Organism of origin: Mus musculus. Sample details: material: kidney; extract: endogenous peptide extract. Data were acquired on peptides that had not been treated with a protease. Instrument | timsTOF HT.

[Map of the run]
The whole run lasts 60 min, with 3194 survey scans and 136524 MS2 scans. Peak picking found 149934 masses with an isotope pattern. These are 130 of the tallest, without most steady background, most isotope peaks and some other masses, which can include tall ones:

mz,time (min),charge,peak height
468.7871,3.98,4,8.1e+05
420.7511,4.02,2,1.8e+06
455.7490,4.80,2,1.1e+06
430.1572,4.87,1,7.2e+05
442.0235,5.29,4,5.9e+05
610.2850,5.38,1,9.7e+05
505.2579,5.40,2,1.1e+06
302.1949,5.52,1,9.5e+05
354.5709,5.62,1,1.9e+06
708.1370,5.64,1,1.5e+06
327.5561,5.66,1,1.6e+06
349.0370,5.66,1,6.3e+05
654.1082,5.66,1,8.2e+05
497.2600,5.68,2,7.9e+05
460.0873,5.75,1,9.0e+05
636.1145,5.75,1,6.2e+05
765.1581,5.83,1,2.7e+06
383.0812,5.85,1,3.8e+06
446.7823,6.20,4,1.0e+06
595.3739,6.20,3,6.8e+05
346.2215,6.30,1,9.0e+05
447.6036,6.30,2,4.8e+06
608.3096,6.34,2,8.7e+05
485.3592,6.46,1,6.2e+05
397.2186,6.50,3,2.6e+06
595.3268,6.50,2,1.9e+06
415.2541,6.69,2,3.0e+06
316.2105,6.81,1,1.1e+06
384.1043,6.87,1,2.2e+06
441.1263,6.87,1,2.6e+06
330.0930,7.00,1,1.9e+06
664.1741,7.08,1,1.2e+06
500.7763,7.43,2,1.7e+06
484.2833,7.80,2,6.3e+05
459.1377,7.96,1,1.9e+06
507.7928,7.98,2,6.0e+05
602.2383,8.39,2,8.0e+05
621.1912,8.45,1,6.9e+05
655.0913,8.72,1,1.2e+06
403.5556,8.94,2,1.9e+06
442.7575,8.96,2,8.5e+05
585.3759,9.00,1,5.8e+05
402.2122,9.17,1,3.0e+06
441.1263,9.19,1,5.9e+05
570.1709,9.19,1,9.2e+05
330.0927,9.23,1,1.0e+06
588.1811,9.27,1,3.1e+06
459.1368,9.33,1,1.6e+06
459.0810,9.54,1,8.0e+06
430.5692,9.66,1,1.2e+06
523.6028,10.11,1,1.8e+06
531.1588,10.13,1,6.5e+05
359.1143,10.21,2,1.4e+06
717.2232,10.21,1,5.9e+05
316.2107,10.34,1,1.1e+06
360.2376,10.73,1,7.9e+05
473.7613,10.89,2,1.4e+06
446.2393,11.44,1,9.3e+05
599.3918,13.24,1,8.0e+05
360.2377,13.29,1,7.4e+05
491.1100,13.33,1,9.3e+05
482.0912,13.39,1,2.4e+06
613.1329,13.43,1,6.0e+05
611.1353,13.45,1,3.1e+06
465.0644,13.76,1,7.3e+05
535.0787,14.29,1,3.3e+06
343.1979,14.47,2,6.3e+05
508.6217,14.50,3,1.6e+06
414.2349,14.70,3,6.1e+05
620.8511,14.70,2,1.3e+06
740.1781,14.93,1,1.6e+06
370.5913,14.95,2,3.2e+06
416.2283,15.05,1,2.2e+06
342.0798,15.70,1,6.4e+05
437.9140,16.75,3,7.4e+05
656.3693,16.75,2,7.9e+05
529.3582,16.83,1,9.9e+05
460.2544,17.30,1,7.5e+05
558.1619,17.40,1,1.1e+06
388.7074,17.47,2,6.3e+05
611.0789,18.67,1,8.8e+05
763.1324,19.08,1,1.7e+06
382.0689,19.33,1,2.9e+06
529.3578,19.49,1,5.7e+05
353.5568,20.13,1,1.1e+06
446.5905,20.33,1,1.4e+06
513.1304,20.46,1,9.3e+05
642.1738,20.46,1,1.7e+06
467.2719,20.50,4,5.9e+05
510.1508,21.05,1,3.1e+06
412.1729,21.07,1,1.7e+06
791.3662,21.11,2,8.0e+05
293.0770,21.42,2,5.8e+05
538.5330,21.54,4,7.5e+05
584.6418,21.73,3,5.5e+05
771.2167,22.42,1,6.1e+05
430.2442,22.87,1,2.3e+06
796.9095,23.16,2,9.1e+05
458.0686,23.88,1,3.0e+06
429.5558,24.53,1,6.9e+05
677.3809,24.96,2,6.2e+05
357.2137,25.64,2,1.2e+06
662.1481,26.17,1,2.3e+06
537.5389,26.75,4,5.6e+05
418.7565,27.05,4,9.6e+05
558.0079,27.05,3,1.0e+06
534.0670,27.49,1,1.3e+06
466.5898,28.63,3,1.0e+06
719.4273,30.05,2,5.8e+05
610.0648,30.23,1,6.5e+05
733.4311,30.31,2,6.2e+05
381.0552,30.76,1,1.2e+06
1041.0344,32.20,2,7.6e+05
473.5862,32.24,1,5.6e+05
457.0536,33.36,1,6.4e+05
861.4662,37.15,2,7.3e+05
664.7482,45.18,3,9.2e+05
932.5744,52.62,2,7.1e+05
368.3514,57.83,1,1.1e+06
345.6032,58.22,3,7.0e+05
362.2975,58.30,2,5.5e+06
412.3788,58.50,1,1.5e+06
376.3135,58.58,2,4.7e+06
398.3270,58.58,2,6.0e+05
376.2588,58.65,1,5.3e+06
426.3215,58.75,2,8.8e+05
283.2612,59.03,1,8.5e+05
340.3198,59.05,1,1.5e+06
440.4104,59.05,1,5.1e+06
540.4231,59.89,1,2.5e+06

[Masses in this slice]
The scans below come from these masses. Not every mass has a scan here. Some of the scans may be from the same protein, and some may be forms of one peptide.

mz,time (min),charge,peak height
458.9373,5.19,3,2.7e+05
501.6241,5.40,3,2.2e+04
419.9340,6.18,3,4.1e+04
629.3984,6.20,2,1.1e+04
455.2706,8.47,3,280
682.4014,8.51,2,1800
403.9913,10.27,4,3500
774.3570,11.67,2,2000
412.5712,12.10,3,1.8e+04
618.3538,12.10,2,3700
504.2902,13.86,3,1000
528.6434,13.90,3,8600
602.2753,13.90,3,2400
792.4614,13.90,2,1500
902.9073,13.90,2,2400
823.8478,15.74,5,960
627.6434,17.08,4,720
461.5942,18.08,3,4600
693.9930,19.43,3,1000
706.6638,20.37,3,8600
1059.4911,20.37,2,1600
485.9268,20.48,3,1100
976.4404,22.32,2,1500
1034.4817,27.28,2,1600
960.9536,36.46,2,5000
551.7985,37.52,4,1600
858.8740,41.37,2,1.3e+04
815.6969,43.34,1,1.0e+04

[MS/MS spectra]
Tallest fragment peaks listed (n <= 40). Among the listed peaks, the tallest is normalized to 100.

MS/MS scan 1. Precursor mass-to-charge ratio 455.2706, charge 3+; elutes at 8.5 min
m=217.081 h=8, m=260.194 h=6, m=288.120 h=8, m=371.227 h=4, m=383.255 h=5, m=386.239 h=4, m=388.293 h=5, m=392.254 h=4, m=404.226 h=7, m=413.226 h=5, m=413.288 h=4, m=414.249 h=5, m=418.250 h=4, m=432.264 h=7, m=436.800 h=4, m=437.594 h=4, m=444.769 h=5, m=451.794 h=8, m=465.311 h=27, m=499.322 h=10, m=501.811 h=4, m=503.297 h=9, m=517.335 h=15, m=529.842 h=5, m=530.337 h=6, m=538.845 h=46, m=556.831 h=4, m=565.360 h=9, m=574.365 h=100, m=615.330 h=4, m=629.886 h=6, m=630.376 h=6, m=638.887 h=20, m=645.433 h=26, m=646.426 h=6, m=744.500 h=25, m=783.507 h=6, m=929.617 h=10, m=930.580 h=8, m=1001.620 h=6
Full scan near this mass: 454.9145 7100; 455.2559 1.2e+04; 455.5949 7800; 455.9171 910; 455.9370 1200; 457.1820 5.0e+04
Putative peptide: SEAFGKVKEKLK [0.99]
Source protein: Apolipoprotein C-I (Apoc1, P34928)
Peaks accounted for:
m/z 260.19: y2
m/z 388.29: y3
m/z 517.34: y4
m/z 645.43: y5
m/z 744.50: y6
m/z 436.80: y7^2
m/z 929.62: y8
m/z 465.31: y8^2
m/z 538.85: y9^2
m/z 574.37: y10^2
m/z 638.89: y11^2
m/z 217.08: b2
m/z 288.12: b3
m/z 499.32: y4-18
m/z 529.84: y9-18^2
m/z 530.34: y9-17^2
m/z 565.36: y10-18^2
m/z 629.89: y11-18^2
m/z 630.38: y11-17^2
m/z 371.23: internal EKL
m/z 386.24: internal KEK
m/z 413.29: internal GKVK
m/z 432.26: internal FGKV

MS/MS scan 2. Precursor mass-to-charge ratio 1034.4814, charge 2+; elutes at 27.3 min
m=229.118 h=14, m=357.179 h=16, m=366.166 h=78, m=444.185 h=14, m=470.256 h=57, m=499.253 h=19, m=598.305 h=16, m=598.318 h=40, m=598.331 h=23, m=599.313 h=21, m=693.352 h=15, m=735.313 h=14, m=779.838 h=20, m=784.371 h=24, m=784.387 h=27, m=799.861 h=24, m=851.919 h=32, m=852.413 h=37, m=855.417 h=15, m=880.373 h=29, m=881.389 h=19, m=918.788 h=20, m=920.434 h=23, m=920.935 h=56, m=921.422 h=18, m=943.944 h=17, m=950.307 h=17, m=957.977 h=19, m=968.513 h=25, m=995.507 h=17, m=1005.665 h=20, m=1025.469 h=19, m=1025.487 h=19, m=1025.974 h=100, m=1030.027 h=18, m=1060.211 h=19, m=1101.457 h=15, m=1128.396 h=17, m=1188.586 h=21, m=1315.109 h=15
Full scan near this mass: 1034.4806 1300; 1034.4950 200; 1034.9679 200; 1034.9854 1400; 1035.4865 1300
Putative peptide: LDIGAQGEALGYRQDDPSY [0.99]
Source protein: Catenin beta-1 (Ctnnb1, Q02248)
Peaks accounted for:
m/z 366.17: y3
m/z 880.37: y7
m/z 799.86: y14^2
m/z 920.43: y17^2
m/z 229.12: b2
m/z 470.26: b5
m/z 598.32: b6
m/z 784.39: b8
m/z 855.42: b9
m/z 968.51: b10
m/z 1188.59: b12
m/z 851.92: b16^2
m/z 943.94: b18^2
m/z 1025.49: parent-18^2
m/z 1025.97: parent-17^2
m/z 357.18: internal DIGA

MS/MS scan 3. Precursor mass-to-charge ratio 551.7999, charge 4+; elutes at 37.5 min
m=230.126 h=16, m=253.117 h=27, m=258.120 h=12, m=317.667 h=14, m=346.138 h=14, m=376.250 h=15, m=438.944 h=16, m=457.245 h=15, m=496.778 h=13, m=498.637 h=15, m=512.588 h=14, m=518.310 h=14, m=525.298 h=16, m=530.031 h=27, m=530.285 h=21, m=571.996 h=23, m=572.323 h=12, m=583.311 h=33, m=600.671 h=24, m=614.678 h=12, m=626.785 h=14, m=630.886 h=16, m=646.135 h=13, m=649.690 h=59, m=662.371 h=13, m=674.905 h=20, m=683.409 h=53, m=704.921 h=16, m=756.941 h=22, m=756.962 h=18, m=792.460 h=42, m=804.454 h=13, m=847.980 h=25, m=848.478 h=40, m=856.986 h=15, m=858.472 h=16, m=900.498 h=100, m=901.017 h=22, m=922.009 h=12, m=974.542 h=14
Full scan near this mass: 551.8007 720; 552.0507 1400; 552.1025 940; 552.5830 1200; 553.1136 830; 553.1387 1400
Putative peptide: AWFSEAFGKVKEKLKTTFS [0.90]
Source protein: Apolipoprotein C-I (Apoc1, P34928)
Peaks accounted for:
m/z 253.12: y2
m/z 583.31: y5
m/z 683.41: y12^2
m/z 756.94: y13^2
m/z 792.46: y14^2
m/z 856.99: y15^2
m/z 900.50: y16^2
m/z 600.67: y16^3
m/z 649.69: y17^3
m/z 258.12: b2
m/z 674.91: y12-17^2
m/z 847.98: y15-18^2
m/z 848.48: y15-17^2
m/z 230.13: a2

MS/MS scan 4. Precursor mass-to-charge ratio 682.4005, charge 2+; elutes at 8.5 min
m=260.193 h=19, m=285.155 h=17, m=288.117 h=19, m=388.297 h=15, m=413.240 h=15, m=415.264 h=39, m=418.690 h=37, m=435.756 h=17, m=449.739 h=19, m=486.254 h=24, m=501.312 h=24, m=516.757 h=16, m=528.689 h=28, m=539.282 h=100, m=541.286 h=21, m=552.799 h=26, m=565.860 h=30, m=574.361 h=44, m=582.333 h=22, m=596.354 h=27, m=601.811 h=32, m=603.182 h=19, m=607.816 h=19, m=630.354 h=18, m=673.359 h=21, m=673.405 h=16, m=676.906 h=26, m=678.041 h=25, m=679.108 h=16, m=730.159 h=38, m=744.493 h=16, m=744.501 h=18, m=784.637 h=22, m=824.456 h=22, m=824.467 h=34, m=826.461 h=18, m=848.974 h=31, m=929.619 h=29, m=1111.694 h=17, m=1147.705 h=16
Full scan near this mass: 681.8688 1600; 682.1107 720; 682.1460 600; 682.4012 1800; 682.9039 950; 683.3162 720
The same neutral mass as scan 1, in a different charge state and at about the same time. Recurring here: that scan's b3, y2, y3, y6, y8 and y10^2.
Putative peptide: SEAFGKVKEKLK [0.99]
Source protein: Apolipoprotein C-I (Apoc1, P34928)
Peaks accounted for:
m/z 260.19: y2
m/z 388.30: y3
m/z 744.50: y6
m/z 929.62: y8
m/z 1147.71: y10
m/z 574.36: y10^2
m/z 288.12: b3
m/z 552.80: b10^2
m/z 565.86: y10-17^2
m/z 673.41: parent-18^2

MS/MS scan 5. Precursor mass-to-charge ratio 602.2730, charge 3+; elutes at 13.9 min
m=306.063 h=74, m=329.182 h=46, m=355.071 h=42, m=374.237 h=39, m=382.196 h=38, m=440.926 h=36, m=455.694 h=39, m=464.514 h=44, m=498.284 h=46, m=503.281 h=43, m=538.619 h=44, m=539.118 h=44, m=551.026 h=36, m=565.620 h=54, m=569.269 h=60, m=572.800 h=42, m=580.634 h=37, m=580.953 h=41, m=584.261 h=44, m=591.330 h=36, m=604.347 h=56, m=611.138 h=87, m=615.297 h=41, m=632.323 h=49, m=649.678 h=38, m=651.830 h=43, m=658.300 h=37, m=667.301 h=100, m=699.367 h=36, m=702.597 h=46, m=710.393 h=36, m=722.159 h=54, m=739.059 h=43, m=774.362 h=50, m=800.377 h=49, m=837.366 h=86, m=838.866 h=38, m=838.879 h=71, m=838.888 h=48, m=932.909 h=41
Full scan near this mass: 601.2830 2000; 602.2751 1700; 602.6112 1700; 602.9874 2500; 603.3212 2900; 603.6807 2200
Putative peptide: GAEDVKEAEDEEEKNL [0.99]
Source protein: Translational activator of cytochrome c oxidase 1 (Taco1, Q8K0Z7)
Peaks accounted for:
m/z 374.24: y3
m/z 503.28: y4
m/z 632.32: y5
m/z 667.30: y11^2
m/z 774.36: y13^2
m/z 838.88: y14^2
m/z 800.38: b8
m/z 837.37: b15^2
m/z 615.30: y5-17
m/z 658.30: y11-18^2
m/z 329.18: internal KEA

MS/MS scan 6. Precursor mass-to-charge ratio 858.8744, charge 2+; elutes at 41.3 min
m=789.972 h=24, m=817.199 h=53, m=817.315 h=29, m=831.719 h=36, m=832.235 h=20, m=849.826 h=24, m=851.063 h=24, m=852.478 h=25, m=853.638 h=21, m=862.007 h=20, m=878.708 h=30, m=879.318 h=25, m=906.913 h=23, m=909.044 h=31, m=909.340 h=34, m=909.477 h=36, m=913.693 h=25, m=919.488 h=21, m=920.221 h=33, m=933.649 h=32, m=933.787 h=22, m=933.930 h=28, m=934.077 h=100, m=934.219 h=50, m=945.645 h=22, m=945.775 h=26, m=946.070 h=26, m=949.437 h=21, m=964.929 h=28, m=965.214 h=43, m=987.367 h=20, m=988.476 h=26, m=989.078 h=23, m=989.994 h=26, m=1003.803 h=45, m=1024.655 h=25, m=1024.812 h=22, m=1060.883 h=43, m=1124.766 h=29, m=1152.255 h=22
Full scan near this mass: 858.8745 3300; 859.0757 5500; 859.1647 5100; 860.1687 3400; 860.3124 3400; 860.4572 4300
Putative peptide: none found

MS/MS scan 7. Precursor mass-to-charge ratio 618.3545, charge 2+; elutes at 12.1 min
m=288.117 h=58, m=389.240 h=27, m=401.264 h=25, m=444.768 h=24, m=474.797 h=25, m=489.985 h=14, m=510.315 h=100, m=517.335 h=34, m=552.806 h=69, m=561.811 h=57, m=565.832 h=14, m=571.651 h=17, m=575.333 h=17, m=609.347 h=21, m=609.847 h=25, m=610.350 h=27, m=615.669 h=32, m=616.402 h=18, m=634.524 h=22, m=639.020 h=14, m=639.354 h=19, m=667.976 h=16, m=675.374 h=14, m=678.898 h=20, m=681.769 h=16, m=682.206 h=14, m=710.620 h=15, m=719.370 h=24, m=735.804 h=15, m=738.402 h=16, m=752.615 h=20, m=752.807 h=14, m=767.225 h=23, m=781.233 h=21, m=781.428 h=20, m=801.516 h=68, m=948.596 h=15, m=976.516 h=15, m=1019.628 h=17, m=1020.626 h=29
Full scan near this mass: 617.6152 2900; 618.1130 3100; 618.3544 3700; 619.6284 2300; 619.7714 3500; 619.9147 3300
Compared with scan 4, the neutral mass is about 128.09 Da lighter. Shared peaks include that scan's b3 and b10^2. Shifted by that mass, divided by the ion's charge: scan 4's y6 to 616.40 (y5 here), y8 to 801.52 (y7 here), y10 to 1019.63 (y9 here), y10^2 to 510.32 (y9^2 here).
Putative peptide: SEAFGKVKEKL [0.99]
Source protein: Apolipoprotein C-I (Apoc1, P34928)
Peaks accounted for:
m/z 389.24: y3
m/z 517.34: y4
m/z 616.40: y5
m/z 801.52: y7
m/z 401.26: y7^2
m/z 948.60: y8
m/z 474.80: y8^2
m/z 1019.63: y9
m/z 510.32: y9^2
m/z 288.12: b3
m/z 719.37: b7
m/z 976.52: b9
m/z 552.81: b10^2
m/z 565.83: y10-18^2
m/z 609.35: parent-18^2
m/z 609.85: parent-17^2
m/z 610.35: parent-17^2 13C

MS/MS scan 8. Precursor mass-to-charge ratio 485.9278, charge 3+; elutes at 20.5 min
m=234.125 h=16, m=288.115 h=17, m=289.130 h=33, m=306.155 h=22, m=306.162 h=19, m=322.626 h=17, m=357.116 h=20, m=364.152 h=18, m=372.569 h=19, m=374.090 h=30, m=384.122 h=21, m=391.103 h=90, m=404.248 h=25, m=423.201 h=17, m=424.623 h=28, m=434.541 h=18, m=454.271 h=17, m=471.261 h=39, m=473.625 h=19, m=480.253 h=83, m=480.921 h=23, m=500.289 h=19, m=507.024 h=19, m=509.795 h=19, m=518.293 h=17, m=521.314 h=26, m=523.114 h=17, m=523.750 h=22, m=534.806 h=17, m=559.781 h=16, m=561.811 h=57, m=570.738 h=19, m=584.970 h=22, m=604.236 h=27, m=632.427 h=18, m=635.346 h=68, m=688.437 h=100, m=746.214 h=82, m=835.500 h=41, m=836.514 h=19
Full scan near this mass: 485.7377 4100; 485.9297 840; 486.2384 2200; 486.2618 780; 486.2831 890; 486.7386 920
Putative peptide: WFSEAFGKVKEK [0.99]
Source protein: Apolipoprotein C-I (Apoc1, P34928)
Peaks accounted for:
m/z 404.25: y3
m/z 688.44: y6
m/z 835.50: y7
m/z 518.29: y9^2
m/z 561.81: y10^2
m/z 635.35: y11^2
m/z 306.16: a2
m/z 480.25: parent-17^3
m/z 364.15: internal FSE

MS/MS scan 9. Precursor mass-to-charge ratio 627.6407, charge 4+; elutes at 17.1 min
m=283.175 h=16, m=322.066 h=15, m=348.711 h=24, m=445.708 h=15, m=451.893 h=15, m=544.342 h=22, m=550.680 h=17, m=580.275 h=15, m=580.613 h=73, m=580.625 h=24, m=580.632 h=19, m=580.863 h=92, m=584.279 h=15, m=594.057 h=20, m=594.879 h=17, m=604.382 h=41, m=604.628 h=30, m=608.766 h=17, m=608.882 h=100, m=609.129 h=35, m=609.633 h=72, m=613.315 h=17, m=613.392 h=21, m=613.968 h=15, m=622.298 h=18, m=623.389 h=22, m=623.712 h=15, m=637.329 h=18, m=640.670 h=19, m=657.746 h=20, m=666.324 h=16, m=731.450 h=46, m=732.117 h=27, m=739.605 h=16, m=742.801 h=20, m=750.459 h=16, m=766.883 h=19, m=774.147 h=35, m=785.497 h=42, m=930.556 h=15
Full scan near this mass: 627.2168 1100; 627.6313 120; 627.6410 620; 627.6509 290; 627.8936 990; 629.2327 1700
Putative peptide: GPKSVARIAKLEKAKAKELATKLG [0.60]
Source protein: Large ribosomal subunit protein eL8 (Rpl7a, P12970), if the peptide is right
Peaks accounted for:
m/z 930.56: y9
m/z 750.46: y14^2
m/z 283.18: b3
m/z 348.71: b7^2
m/z 623.39: parent-17^4

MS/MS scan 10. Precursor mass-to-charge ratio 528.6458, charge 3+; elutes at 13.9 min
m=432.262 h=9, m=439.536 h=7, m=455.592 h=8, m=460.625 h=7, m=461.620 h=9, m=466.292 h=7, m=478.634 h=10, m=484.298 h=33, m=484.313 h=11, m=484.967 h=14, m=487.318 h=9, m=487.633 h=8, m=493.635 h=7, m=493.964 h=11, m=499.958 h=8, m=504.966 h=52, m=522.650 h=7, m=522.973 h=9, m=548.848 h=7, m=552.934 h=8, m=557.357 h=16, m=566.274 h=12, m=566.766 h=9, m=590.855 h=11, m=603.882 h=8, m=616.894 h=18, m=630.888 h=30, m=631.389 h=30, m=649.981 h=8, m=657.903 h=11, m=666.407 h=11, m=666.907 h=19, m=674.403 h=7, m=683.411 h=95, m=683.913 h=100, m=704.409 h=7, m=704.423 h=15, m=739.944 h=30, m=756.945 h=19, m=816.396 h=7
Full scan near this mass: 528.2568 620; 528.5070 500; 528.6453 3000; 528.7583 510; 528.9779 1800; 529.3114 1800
Putative peptide: AFGKVKEKLKTTFS [0.90]
Source protein: Apolipoprotein C-I (Apoc1, P34928)
Peaks accounted for:
m/z 590.86: y10^2
m/z 683.41: y12^2
m/z 756.95: y13^2
m/z 504.97: y13^3
m/z 631.39: b6
m/z 666.41: b12^2
m/z 739.94: b13^2
m/z 674.40: y12-18^2
m/z 657.90: b12-17^2
m/z 522.65: parent-18^3
m/z 522.97: parent-17^3
m/z 432.26: internal FGKV
m/z 683.91: y12^2 13C

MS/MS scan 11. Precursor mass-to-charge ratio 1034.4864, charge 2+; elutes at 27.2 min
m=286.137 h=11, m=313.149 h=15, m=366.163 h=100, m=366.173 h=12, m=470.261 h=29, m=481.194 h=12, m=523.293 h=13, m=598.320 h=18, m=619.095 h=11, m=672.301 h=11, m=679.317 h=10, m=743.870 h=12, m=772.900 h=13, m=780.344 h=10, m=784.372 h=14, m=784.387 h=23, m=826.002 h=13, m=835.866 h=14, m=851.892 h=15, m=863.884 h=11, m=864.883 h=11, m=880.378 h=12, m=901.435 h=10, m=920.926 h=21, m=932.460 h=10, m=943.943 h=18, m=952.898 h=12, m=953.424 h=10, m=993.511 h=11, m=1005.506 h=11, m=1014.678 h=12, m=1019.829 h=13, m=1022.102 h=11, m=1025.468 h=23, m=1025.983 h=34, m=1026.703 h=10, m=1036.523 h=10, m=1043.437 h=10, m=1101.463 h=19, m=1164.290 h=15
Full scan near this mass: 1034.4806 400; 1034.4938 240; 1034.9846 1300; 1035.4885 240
Same precursor as scan 2 and at about the same time. Recurring here: that scan's b5, b6, b8, b18^2, y3 and y7.
Putative peptide: LDIGAQGEALGYRQDDPSY [0.99]
Source protein: Catenin beta-1 (Ctnnb1, Q02248)
Peaks accounted for:
m/z 366.16: y3
m/z 481.19: y4
m/z 880.38: y7
m/z 1043.44: y8
m/z 863.88: y16^2
m/z 470.26: b5
m/z 598.32: b6
m/z 784.39: b8
m/z 851.89: b16^2
m/z 943.94: b18^2
m/z 1025.47: parent-18^2
m/z 1025.98: parent-17^2
m/z 286.14: internal DIG

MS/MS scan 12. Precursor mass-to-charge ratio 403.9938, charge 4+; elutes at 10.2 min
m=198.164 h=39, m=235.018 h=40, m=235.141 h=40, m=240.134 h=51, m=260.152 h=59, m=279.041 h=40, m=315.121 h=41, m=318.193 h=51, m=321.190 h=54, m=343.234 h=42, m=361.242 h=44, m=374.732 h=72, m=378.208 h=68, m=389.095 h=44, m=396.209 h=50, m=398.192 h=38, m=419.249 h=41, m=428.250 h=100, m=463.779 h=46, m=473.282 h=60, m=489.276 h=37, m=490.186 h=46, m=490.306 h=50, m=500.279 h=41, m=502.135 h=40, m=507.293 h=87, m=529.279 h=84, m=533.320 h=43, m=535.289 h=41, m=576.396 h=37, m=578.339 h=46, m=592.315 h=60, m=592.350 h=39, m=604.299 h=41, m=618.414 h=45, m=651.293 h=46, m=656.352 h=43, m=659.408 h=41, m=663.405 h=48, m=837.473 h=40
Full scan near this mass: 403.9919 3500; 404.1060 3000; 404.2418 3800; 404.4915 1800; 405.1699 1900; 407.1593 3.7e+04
Putative peptide: not identified

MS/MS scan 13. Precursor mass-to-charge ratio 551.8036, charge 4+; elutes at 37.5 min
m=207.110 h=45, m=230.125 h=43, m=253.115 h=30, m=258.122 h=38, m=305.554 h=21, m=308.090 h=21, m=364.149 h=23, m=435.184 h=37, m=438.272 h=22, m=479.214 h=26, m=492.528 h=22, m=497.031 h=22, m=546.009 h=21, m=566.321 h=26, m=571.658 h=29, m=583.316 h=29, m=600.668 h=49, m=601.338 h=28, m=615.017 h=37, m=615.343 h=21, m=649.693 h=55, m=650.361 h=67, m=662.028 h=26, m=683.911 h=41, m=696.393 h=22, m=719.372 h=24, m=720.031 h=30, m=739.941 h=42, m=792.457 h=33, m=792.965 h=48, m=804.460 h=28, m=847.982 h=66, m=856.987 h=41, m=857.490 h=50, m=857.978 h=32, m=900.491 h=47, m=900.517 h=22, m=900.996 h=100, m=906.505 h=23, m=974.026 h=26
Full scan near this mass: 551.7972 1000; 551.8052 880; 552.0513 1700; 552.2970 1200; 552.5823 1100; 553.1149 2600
The same precursor as scan 3 and at about the same time. The peaks in common include that scan's b2, y2, y5, y14^2, y15^2, y16^2, y16^3 and y17^3.
Putative peptide: AWFSEAFGKVKEKLKTTFS [0.90]
Source protein: Apolipoprotein C-I (Apoc1, P34928)
Peaks accounted for:
m/z 253.12: y2
m/z 583.32: y5
m/z 696.39: y6
m/z 792.46: y14^2
m/z 856.99: y15^2
m/z 571.66: y15^3
m/z 900.49: y16^2
m/z 600.67: y16^3
m/z 974.03: y17^2
m/z 649.69: y17^3
m/z 258.12: b2
m/z 847.98: y15-18^2
m/z 230.13: a2
m/z 364.15: internal FSE
m/z 792.97: y14^2 13C
m/z 857.49: y15^2 13C
m/z 901.00: y16^2 13C

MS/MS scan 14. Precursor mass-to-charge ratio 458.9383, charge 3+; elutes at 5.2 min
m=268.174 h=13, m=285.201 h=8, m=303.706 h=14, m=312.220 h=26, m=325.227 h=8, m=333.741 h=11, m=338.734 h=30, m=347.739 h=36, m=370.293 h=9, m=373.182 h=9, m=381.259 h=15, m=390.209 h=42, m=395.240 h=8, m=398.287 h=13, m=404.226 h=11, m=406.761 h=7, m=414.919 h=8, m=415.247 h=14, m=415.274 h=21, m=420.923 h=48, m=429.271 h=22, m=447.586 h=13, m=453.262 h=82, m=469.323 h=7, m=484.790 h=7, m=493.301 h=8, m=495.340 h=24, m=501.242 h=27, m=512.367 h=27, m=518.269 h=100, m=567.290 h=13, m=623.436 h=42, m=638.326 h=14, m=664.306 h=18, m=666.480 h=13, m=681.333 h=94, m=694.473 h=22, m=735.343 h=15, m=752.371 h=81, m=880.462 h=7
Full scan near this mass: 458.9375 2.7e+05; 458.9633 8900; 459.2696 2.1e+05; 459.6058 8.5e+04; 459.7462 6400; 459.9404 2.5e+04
Putative peptide: KRLPKAYQTRN [0.99]
Source protein: Bifunctional coenzyme A synthase (Coasy, Q9DBL7)
Peaks accounted for:
m/z 390.21: y3
m/z 518.27: y4
m/z 681.33: y5
m/z 752.37: y6
m/z 880.46: y7
m/z 285.20: b2
m/z 398.29: b3
m/z 495.34: b4
m/z 623.44: b5
m/z 312.22: b5^2
m/z 694.47: b6
m/z 347.74: b6^2
m/z 429.27: b7^2
m/z 493.30: b8^2
m/z 373.18: y3-17
m/z 501.24: y4-17
m/z 664.31: y5-17
m/z 735.34: y6-17
m/z 268.17: b2-17
m/z 381.26: b3-17
m/z 303.71: b5-17^2
m/z 338.73: b6-18^2
m/z 484.79: b8-17^2
m/z 370.29: a3
m/z 666.48: a6
m/z 453.26: parent-17^3

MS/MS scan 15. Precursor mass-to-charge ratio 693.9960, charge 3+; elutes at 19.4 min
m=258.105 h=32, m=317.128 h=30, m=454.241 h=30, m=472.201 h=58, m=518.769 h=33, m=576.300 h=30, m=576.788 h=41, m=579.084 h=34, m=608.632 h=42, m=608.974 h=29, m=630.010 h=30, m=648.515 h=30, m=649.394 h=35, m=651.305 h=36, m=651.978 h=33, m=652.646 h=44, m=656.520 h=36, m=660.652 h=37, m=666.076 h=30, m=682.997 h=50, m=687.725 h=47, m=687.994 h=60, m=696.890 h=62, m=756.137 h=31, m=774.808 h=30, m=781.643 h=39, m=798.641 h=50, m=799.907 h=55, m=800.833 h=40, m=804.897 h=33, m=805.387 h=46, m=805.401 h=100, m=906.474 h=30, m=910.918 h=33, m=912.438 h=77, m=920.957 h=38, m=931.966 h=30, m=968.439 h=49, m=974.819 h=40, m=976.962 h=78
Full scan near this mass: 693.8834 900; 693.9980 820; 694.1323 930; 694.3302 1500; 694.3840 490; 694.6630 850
Putative peptide: GAEDVKEAEDEEEKNLFK [0.90]
Source protein: Translational activator of cytochrome c oxidase 1 (Taco1, Q8K0Z7)
Peaks accounted for:
m/z 649.39: y5
m/z 454.24: y7^2
m/z 518.77: y8^2
m/z 804.90: y13^2
m/z 651.31: y16^3
m/z 258.11: b3
m/z 472.20: b5
m/z 687.99: parent-18^3

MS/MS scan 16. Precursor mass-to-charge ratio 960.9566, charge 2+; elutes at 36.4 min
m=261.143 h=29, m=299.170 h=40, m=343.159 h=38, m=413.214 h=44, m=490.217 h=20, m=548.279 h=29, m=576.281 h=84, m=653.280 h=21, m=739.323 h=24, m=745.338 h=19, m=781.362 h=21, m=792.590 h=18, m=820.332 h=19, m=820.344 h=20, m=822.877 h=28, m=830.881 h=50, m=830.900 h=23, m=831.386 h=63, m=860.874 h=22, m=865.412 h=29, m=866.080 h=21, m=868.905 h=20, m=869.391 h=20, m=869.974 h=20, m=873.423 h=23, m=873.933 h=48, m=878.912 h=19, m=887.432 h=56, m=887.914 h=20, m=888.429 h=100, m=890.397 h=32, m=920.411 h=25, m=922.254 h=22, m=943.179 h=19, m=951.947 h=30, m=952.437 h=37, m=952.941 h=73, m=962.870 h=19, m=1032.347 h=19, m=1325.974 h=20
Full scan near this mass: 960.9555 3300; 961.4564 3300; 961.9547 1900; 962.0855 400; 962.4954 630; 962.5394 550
Putative peptide: ALNNYEDVIHVYDNIE [0.99]
Source protein: Translational activator of cytochrome c oxidase 1 (Taco1, Q8K0Z7)
Peaks accounted for:
m/z 261.14: y2
m/z 490.22: y4
m/z 653.28: y5
m/z 868.91: y14^2
m/z 299.17: b3
m/z 413.21: b4
m/z 576.28: b5
m/z 820.34: b7
m/z 830.88: b14^2
m/z 887.43: b15^2
m/z 878.91: b15-17^2
m/z 951.95: parent-18^2
m/z 952.44: parent-17^2
m/z 343.16: internal DNI
m/z 831.39: b14^2 13C
m/z 952.94: parent-17^2 13C

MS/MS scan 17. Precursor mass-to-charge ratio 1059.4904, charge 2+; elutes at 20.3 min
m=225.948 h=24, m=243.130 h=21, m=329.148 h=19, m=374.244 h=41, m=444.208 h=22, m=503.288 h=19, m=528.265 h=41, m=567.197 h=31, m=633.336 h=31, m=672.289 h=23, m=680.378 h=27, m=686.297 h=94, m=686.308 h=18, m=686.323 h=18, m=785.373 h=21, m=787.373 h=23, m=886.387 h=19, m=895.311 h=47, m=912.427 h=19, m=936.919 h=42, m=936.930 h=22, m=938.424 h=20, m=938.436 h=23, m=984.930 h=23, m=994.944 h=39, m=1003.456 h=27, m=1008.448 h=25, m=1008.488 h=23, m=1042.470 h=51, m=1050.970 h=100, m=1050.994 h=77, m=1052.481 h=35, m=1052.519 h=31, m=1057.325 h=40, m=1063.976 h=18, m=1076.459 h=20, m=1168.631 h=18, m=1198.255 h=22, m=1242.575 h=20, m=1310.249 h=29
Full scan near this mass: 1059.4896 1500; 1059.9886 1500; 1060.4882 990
Putative peptide: IEAGAEDVKEAEDEEEKNL [0.90]
Source protein: Translational activator of cytochrome c oxidase 1 (Taco1, Q8K0Z7)
Peaks accounted for:
m/z 374.24: y3
m/z 503.29: y4
m/z 1076.46: y9
m/z 938.42: y17^2
m/z 243.13: b2
m/z 686.30: b7
m/z 785.37: b8
m/z 1242.58: b12
m/z 936.92: b17^2
m/z 984.93: b18-18^2
m/z 1050.97: parent-17^2

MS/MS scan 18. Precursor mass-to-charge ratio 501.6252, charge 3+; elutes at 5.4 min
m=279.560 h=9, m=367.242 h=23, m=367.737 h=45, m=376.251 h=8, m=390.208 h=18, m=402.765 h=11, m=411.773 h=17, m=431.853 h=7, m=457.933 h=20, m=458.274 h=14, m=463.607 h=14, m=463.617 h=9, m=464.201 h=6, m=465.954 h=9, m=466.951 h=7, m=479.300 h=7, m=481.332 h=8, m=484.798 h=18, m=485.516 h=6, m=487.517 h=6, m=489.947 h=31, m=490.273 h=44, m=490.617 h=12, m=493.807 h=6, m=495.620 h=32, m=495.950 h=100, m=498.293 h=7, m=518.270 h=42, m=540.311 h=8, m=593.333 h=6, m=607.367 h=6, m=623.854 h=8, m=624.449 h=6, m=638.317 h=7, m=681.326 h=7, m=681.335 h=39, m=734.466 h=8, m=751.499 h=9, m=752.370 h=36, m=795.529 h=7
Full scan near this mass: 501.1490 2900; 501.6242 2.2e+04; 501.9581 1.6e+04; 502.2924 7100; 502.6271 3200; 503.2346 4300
Compared with scan 14, the neutral mass is about 128.06 Da heavier. Recurring here: scan 14's y3, y4, y5 and y6. Shifted by that mass, divided by the ion's charge: that scan's b5 to 751.50 (b6 here), b5^2 to 376.25 (b6^2 here), b6^2 to 411.77 (b7^2 here).
Putative peptide: QKRLPKAYQTRN [0.90]
Source protein: Bifunctional coenzyme A synthase (Coasy, Q9DBL7)
Peaks accounted for:
m/z 390.21: y3
m/z 518.27: y4
m/z 681.34: y5
m/z 752.37: y6
m/z 623.85: y10^2
m/z 751.50: b6
m/z 376.25: b6^2
m/z 411.77: b7^2
m/z 734.47: b6-17
m/z 367.24: b6-18^2
m/z 367.74: b6-17^2
m/z 402.77: b7-18^2
m/z 495.62: parent-18^3
m/z 495.95: parent-17^3

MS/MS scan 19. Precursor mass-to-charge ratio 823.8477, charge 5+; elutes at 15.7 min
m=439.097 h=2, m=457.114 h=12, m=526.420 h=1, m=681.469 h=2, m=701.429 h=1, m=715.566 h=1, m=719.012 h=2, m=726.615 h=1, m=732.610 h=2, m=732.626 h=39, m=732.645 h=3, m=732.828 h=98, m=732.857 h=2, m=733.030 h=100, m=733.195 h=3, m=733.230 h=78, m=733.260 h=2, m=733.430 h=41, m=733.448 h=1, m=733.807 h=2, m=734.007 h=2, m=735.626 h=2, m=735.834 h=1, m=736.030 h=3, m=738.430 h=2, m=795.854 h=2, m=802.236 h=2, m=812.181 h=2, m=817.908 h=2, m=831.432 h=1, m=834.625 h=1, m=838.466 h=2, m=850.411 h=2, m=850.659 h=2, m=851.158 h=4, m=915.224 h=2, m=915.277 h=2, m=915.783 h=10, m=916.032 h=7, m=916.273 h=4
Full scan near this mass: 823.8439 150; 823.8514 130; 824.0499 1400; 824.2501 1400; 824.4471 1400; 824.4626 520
Putative peptide: unassigned

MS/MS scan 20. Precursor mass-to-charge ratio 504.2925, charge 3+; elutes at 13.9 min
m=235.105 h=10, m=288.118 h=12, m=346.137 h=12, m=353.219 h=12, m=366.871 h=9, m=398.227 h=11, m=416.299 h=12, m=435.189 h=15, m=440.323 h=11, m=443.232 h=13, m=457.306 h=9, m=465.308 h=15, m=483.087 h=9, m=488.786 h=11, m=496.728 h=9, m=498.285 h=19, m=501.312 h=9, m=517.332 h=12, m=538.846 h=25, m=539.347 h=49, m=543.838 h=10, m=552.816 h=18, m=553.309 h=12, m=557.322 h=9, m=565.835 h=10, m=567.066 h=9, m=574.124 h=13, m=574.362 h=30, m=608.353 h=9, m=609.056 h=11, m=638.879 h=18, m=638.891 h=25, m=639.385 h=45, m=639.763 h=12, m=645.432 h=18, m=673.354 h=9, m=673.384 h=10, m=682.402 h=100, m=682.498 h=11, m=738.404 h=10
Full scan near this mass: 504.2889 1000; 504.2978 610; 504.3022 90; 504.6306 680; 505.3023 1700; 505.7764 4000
Relative to scan 1, this peptide measures about 147.07 Da heavier. The peaks in common include that scan's y4, y5, y8^2, y9^2, y10^2 and y11^2. Shifted by that mass: that scan's b3 to 435.19 (b4 here).
Putative peptide: FSEAFGKVKEKLK [0.99]
Source protein: Apolipoprotein C-I (Apoc1, P34928)
Peaks accounted for:
m/z 517.33: y4
m/z 645.43: y5
m/z 465.31: y8^2
m/z 538.85: y9^2
m/z 574.36: y10^2
m/z 638.89: y11^2
m/z 682.40: y12^2
m/z 235.11: b2
m/z 435.19: b4
m/z 673.38: y12-18^2
m/z 346.14: b3-18
m/z 498.29: parent-18^3
m/z 288.12: internal SEA

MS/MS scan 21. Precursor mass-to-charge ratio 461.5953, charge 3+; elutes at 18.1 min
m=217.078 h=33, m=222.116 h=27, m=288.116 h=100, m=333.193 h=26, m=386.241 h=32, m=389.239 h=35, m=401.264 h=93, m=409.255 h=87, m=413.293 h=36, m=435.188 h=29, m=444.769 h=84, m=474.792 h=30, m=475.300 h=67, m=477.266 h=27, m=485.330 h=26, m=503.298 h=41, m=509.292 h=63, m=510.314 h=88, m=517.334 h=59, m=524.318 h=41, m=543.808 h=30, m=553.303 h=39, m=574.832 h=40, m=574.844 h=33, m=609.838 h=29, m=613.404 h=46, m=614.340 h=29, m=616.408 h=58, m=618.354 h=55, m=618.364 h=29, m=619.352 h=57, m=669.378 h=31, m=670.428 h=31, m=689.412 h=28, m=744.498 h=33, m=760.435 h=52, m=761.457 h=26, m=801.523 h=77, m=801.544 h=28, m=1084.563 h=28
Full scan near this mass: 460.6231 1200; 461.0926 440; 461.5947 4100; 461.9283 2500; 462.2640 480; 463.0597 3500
Relative to scan 20, this peptide measures about 128.09 Da lighter. The peaks in common include scan 20's b4. Moved by the same mass, divided by the ion's charge: that scan's y4 to 389.24 (y3 here), y5 to 517.33 (y4 here), y8^2 to 401.26 (y7^2 here), y9^2 to 474.79 (y8^2 here), y10^2 to 510.31 (y9^2 here).
Putative peptide: FSEAFGKVKEKL [0.99]
Source protein: Apolipoprotein C-I (Apoc1, P34928)
Peaks accounted for:
m/z 389.24: y3
m/z 517.33: y4
m/z 616.41: y5
m/z 744.50: y6
m/z 801.52: y7
m/z 401.26: y7^2
m/z 474.79: y8^2
m/z 510.31: y9^2
m/z 574.83: y10^2
m/z 618.35: y11^2
m/z 435.19: b4
m/z 609.84: y11-17^2
m/z 288.12: internal SEA
m/z 333.19: internal FGK
m/z 386.24: internal KEK

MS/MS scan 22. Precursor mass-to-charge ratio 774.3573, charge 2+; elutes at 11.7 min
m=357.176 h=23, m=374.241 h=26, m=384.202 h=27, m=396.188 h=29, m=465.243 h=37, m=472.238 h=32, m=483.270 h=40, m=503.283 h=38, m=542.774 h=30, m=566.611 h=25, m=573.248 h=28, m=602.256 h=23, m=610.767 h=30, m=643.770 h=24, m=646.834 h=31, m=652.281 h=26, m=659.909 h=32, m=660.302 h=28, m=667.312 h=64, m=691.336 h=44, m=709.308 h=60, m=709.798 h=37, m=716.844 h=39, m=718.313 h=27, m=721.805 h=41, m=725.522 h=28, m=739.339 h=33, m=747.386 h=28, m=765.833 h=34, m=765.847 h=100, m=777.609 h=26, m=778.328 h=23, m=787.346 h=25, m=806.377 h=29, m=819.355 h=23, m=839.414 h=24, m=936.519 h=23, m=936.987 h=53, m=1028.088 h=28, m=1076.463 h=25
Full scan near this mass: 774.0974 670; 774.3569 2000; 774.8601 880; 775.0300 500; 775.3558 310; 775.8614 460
Compared with scan 5, the neutral mass is about 257.10 Da lighter. The peaks in common include scan 5's y3, y4 and y11^2.
Putative peptide: DVKEAEDEEEKNL [0.99]
Source protein: Translational activator of cytochrome c oxidase 1 (Taco1, Q8K0Z7)
Peaks accounted for:
m/z 374.24: y3
m/z 503.28: y4
m/z 1076.46: y9
m/z 667.31: y11^2
m/z 716.84: y12^2
m/z 472.24: b4
m/z 787.35: b7
m/z 765.85: parent-17^2

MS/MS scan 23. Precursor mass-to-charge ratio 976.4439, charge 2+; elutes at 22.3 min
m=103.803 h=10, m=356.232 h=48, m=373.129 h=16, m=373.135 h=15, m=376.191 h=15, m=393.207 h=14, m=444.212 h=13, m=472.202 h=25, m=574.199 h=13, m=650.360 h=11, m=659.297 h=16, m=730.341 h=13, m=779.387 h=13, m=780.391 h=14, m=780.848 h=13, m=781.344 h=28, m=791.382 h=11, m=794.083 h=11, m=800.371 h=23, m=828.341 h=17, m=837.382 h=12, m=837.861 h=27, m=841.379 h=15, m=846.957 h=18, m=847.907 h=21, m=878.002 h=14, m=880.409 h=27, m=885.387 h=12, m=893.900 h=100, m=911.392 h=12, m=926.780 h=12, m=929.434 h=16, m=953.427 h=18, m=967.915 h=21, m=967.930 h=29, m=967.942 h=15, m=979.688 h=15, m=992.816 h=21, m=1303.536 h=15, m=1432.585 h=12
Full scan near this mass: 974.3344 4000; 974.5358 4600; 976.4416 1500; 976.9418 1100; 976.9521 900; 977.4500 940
Compared with scan 5, this peptide measures about 147.08 Da heavier. The peaks in common include scan 5's b8. Shifted by that mass, divided by the ion's charge: that scan's y4 to 650.36 (y5 here), y5 to 779.39 (y6 here), y13^2 to 847.91 (y14^2 here).
Putative peptide: GAEDVKEAEDEEEKNLF [0.99]
Source protein: Translational activator of cytochrome c oxidase 1 (Taco1, Q8K0Z7)
Peaks accounted for:
m/z 393.21: y3
m/z 650.36: y5
m/z 779.39: y6
m/z 847.91: y14^2
m/z 373.14: b4
m/z 472.20: b5
m/z 800.37: b8
m/z 929.43: b9
m/z 893.90: b16^2
m/z 376.19: y3-17
m/z 828.34: b15-18^2
m/z 885.39: b16-17^2
m/z 967.93: parent-17^2

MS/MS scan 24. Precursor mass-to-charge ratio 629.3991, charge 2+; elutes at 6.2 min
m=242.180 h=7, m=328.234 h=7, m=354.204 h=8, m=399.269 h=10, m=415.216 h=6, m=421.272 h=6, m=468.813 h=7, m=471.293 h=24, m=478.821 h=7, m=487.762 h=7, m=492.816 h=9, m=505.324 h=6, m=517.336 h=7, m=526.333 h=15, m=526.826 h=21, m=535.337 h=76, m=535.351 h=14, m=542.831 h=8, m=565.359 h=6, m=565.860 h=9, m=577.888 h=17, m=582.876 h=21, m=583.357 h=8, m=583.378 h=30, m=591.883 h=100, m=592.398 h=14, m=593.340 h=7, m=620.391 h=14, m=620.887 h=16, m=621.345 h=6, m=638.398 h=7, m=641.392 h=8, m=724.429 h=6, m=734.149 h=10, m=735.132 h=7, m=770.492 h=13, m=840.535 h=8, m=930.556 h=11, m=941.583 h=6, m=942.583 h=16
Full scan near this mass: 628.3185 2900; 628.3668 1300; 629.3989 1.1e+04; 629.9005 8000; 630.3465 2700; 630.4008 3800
Putative peptide: KAKAKELATKLG [0.99]
Source protein: Large ribosomal subunit protein eL8 (Rpl7a, P12970)
Peaks accounted for:
m/z 930.56: y9
m/z 565.36: y11^2
m/z 328.23: b3
m/z 399.27: b4
m/z 840.54: b8
m/z 941.58: b9
m/z 471.29: b9^2
m/z 535.34: b10^2
m/z 591.88: b11^2
m/z 638.40: b6-18
m/z 526.33: b10-18^2
m/z 526.83: b10-17^2
m/z 582.88: b11-18^2
m/z 583.38: b11-17^2
m/z 620.39: parent-18^2
m/z 620.89: parent-17^2
m/z 415.22: internal ELAT
m/z 565.86: y11^2 13C

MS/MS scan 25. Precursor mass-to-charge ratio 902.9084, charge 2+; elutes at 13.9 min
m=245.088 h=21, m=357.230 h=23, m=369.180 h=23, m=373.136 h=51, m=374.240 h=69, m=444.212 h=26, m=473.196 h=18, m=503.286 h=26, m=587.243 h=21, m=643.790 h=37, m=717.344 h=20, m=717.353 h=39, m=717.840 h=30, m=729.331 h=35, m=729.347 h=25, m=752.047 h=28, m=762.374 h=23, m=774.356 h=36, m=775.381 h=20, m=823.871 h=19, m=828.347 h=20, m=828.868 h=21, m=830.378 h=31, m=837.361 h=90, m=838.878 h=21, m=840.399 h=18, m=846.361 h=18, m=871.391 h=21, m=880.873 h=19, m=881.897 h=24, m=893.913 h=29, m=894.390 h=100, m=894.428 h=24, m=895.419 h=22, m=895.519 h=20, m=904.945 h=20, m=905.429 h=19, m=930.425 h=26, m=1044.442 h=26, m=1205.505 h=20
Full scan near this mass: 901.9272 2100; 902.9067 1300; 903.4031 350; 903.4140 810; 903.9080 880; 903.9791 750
Same neutral mass as scan 5, in a different charge state and at about the same time. Shared peaks include scan 5's b15^2, y3, y4, y13^2 and y14^2.
Putative peptide: GAEDVKEAEDEEEKNL [0.99]
Source protein: Translational activator of cytochrome c oxidase 1 (Taco1, Q8K0Z7)
Peaks accounted for:
m/z 374.24: y3
m/z 503.29: y4
m/z 1205.51: y10
m/z 774.36: y13^2
m/z 838.88: y14^2
m/z 373.14: b4
m/z 729.35: b7
m/z 1044.44: b10
m/z 587.24: b11^2
m/z 837.36: b15^2
m/z 830.38: y14-17^2
m/z 828.35: b15-18^2
m/z 893.91: parent-18^2
m/z 894.39: parent-17^2

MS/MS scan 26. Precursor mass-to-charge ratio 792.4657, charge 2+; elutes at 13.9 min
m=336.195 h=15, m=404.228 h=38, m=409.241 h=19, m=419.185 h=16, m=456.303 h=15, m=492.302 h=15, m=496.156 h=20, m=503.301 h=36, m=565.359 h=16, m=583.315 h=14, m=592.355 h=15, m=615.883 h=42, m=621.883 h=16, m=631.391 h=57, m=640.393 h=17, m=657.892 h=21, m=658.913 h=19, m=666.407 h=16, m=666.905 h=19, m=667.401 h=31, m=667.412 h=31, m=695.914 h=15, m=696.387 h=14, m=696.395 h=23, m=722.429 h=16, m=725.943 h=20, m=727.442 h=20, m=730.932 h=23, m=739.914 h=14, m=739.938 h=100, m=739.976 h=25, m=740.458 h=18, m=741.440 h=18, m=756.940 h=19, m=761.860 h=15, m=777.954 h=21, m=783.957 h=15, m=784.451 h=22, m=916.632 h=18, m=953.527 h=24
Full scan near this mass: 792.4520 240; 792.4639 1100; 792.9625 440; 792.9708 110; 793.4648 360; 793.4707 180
Same neutral mass as scan 10, in a different charge state and at about the same time. Shared peaks include that scan's b6, b12^2, b13^2 and y13^2.
Putative peptide: AFGKVKEKLKTTFS [0.99]
Source protein: Apolipoprotein C-I (Apoc1, P34928)
Peaks accounted for:
m/z 583.32: y5
m/z 696.40: y6
m/z 953.53: y8
m/z 756.94: y13^2
m/z 404.23: b4
m/z 503.30: b5
m/z 631.39: b6
m/z 565.36: b10^2
m/z 615.88: b11^2
m/z 666.41: b12^2
m/z 739.94: b13^2
m/z 492.30: b9-18^2
m/z 657.89: b12-17^2
m/z 730.93: b13-18^2
m/z 783.96: parent-17^2
m/z 666.91: b12^2 13C
m/z 667.40: b12^2 13C2
m/z 667.41: b12^2 13C2

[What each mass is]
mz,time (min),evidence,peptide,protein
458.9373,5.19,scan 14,KRLPKAYQTRN,Coasy
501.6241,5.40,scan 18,QKRLPKAYQTRN,Coasy
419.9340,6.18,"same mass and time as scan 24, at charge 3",KAKAKELATKLG,Rpl7a
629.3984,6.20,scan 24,KAKAKELATKLG,Rpl7a
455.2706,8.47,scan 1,SEAFGKVKEKLK,Apoc1
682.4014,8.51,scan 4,SEAFGKVKEKLK,Apoc1
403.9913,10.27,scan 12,not assigned,-
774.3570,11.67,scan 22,DVKEAEDEEEKNL,Taco1
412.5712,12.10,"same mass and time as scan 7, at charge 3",SEAFGKVKEKL,Apoc1
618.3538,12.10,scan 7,SEAFGKVKEKL,Apoc1
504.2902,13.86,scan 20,FSEAFGKVKEKLK,Apoc1
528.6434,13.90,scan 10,AFGKVKEKLKTTFS,Apoc1
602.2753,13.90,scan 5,GAEDVKEAEDEEEKNL,Taco1
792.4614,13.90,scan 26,AFGKVKEKLKTTFS,Apoc1
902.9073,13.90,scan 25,GAEDVKEAEDEEEKNL,Taco1
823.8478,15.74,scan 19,not assigned,-
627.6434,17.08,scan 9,GPKSVARIAKLEKAKAKELATKLG (uncertain),"Rpl7a, if the peptide is right"
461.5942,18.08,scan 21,FSEAFGKVKEKL,Apoc1
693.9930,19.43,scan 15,GAEDVKEAEDEEEKNLFK,Taco1
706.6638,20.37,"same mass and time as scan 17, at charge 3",IEAGAEDVKEAEDEEEKNL,Taco1
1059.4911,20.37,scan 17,IEAGAEDVKEAEDEEEKNL,Taco1
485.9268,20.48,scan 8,WFSEAFGKVKEK,Apoc1
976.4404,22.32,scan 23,GAEDVKEAEDEEEKNLF,Taco1
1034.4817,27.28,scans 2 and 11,LDIGAQGEALGYRQDDPSY,Ctnnb1
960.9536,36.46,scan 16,ALNNYEDVIHVYDNIE,Taco1
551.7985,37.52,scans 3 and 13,AWFSEAFGKVKEKLKTTFS,Apoc1
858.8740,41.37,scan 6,not assigned,-
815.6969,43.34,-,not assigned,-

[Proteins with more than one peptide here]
- Scans 1, 3, 4, 7, 8, 10, 13, 20, 21 and 26: 7 peptides of Apolipoprotein C-I (Apoc1, P34928). These scans cover residues 70-88 of its 88 residues.
- Scans 5, 15, 16, 17, 22, 23 and 25: 6 peptides of Translational activator of cytochrome c oxidase 1 (Taco1, Q8K0Z7). These scans cover residues 208-228 and 279-294 of its 294 residues.
- Scans 14 and 18: 2 peptides of Bifunctional coenzyme A synthase (Coasy, Q9DBL7). These scans cover residues 552-563 of its 563 residues.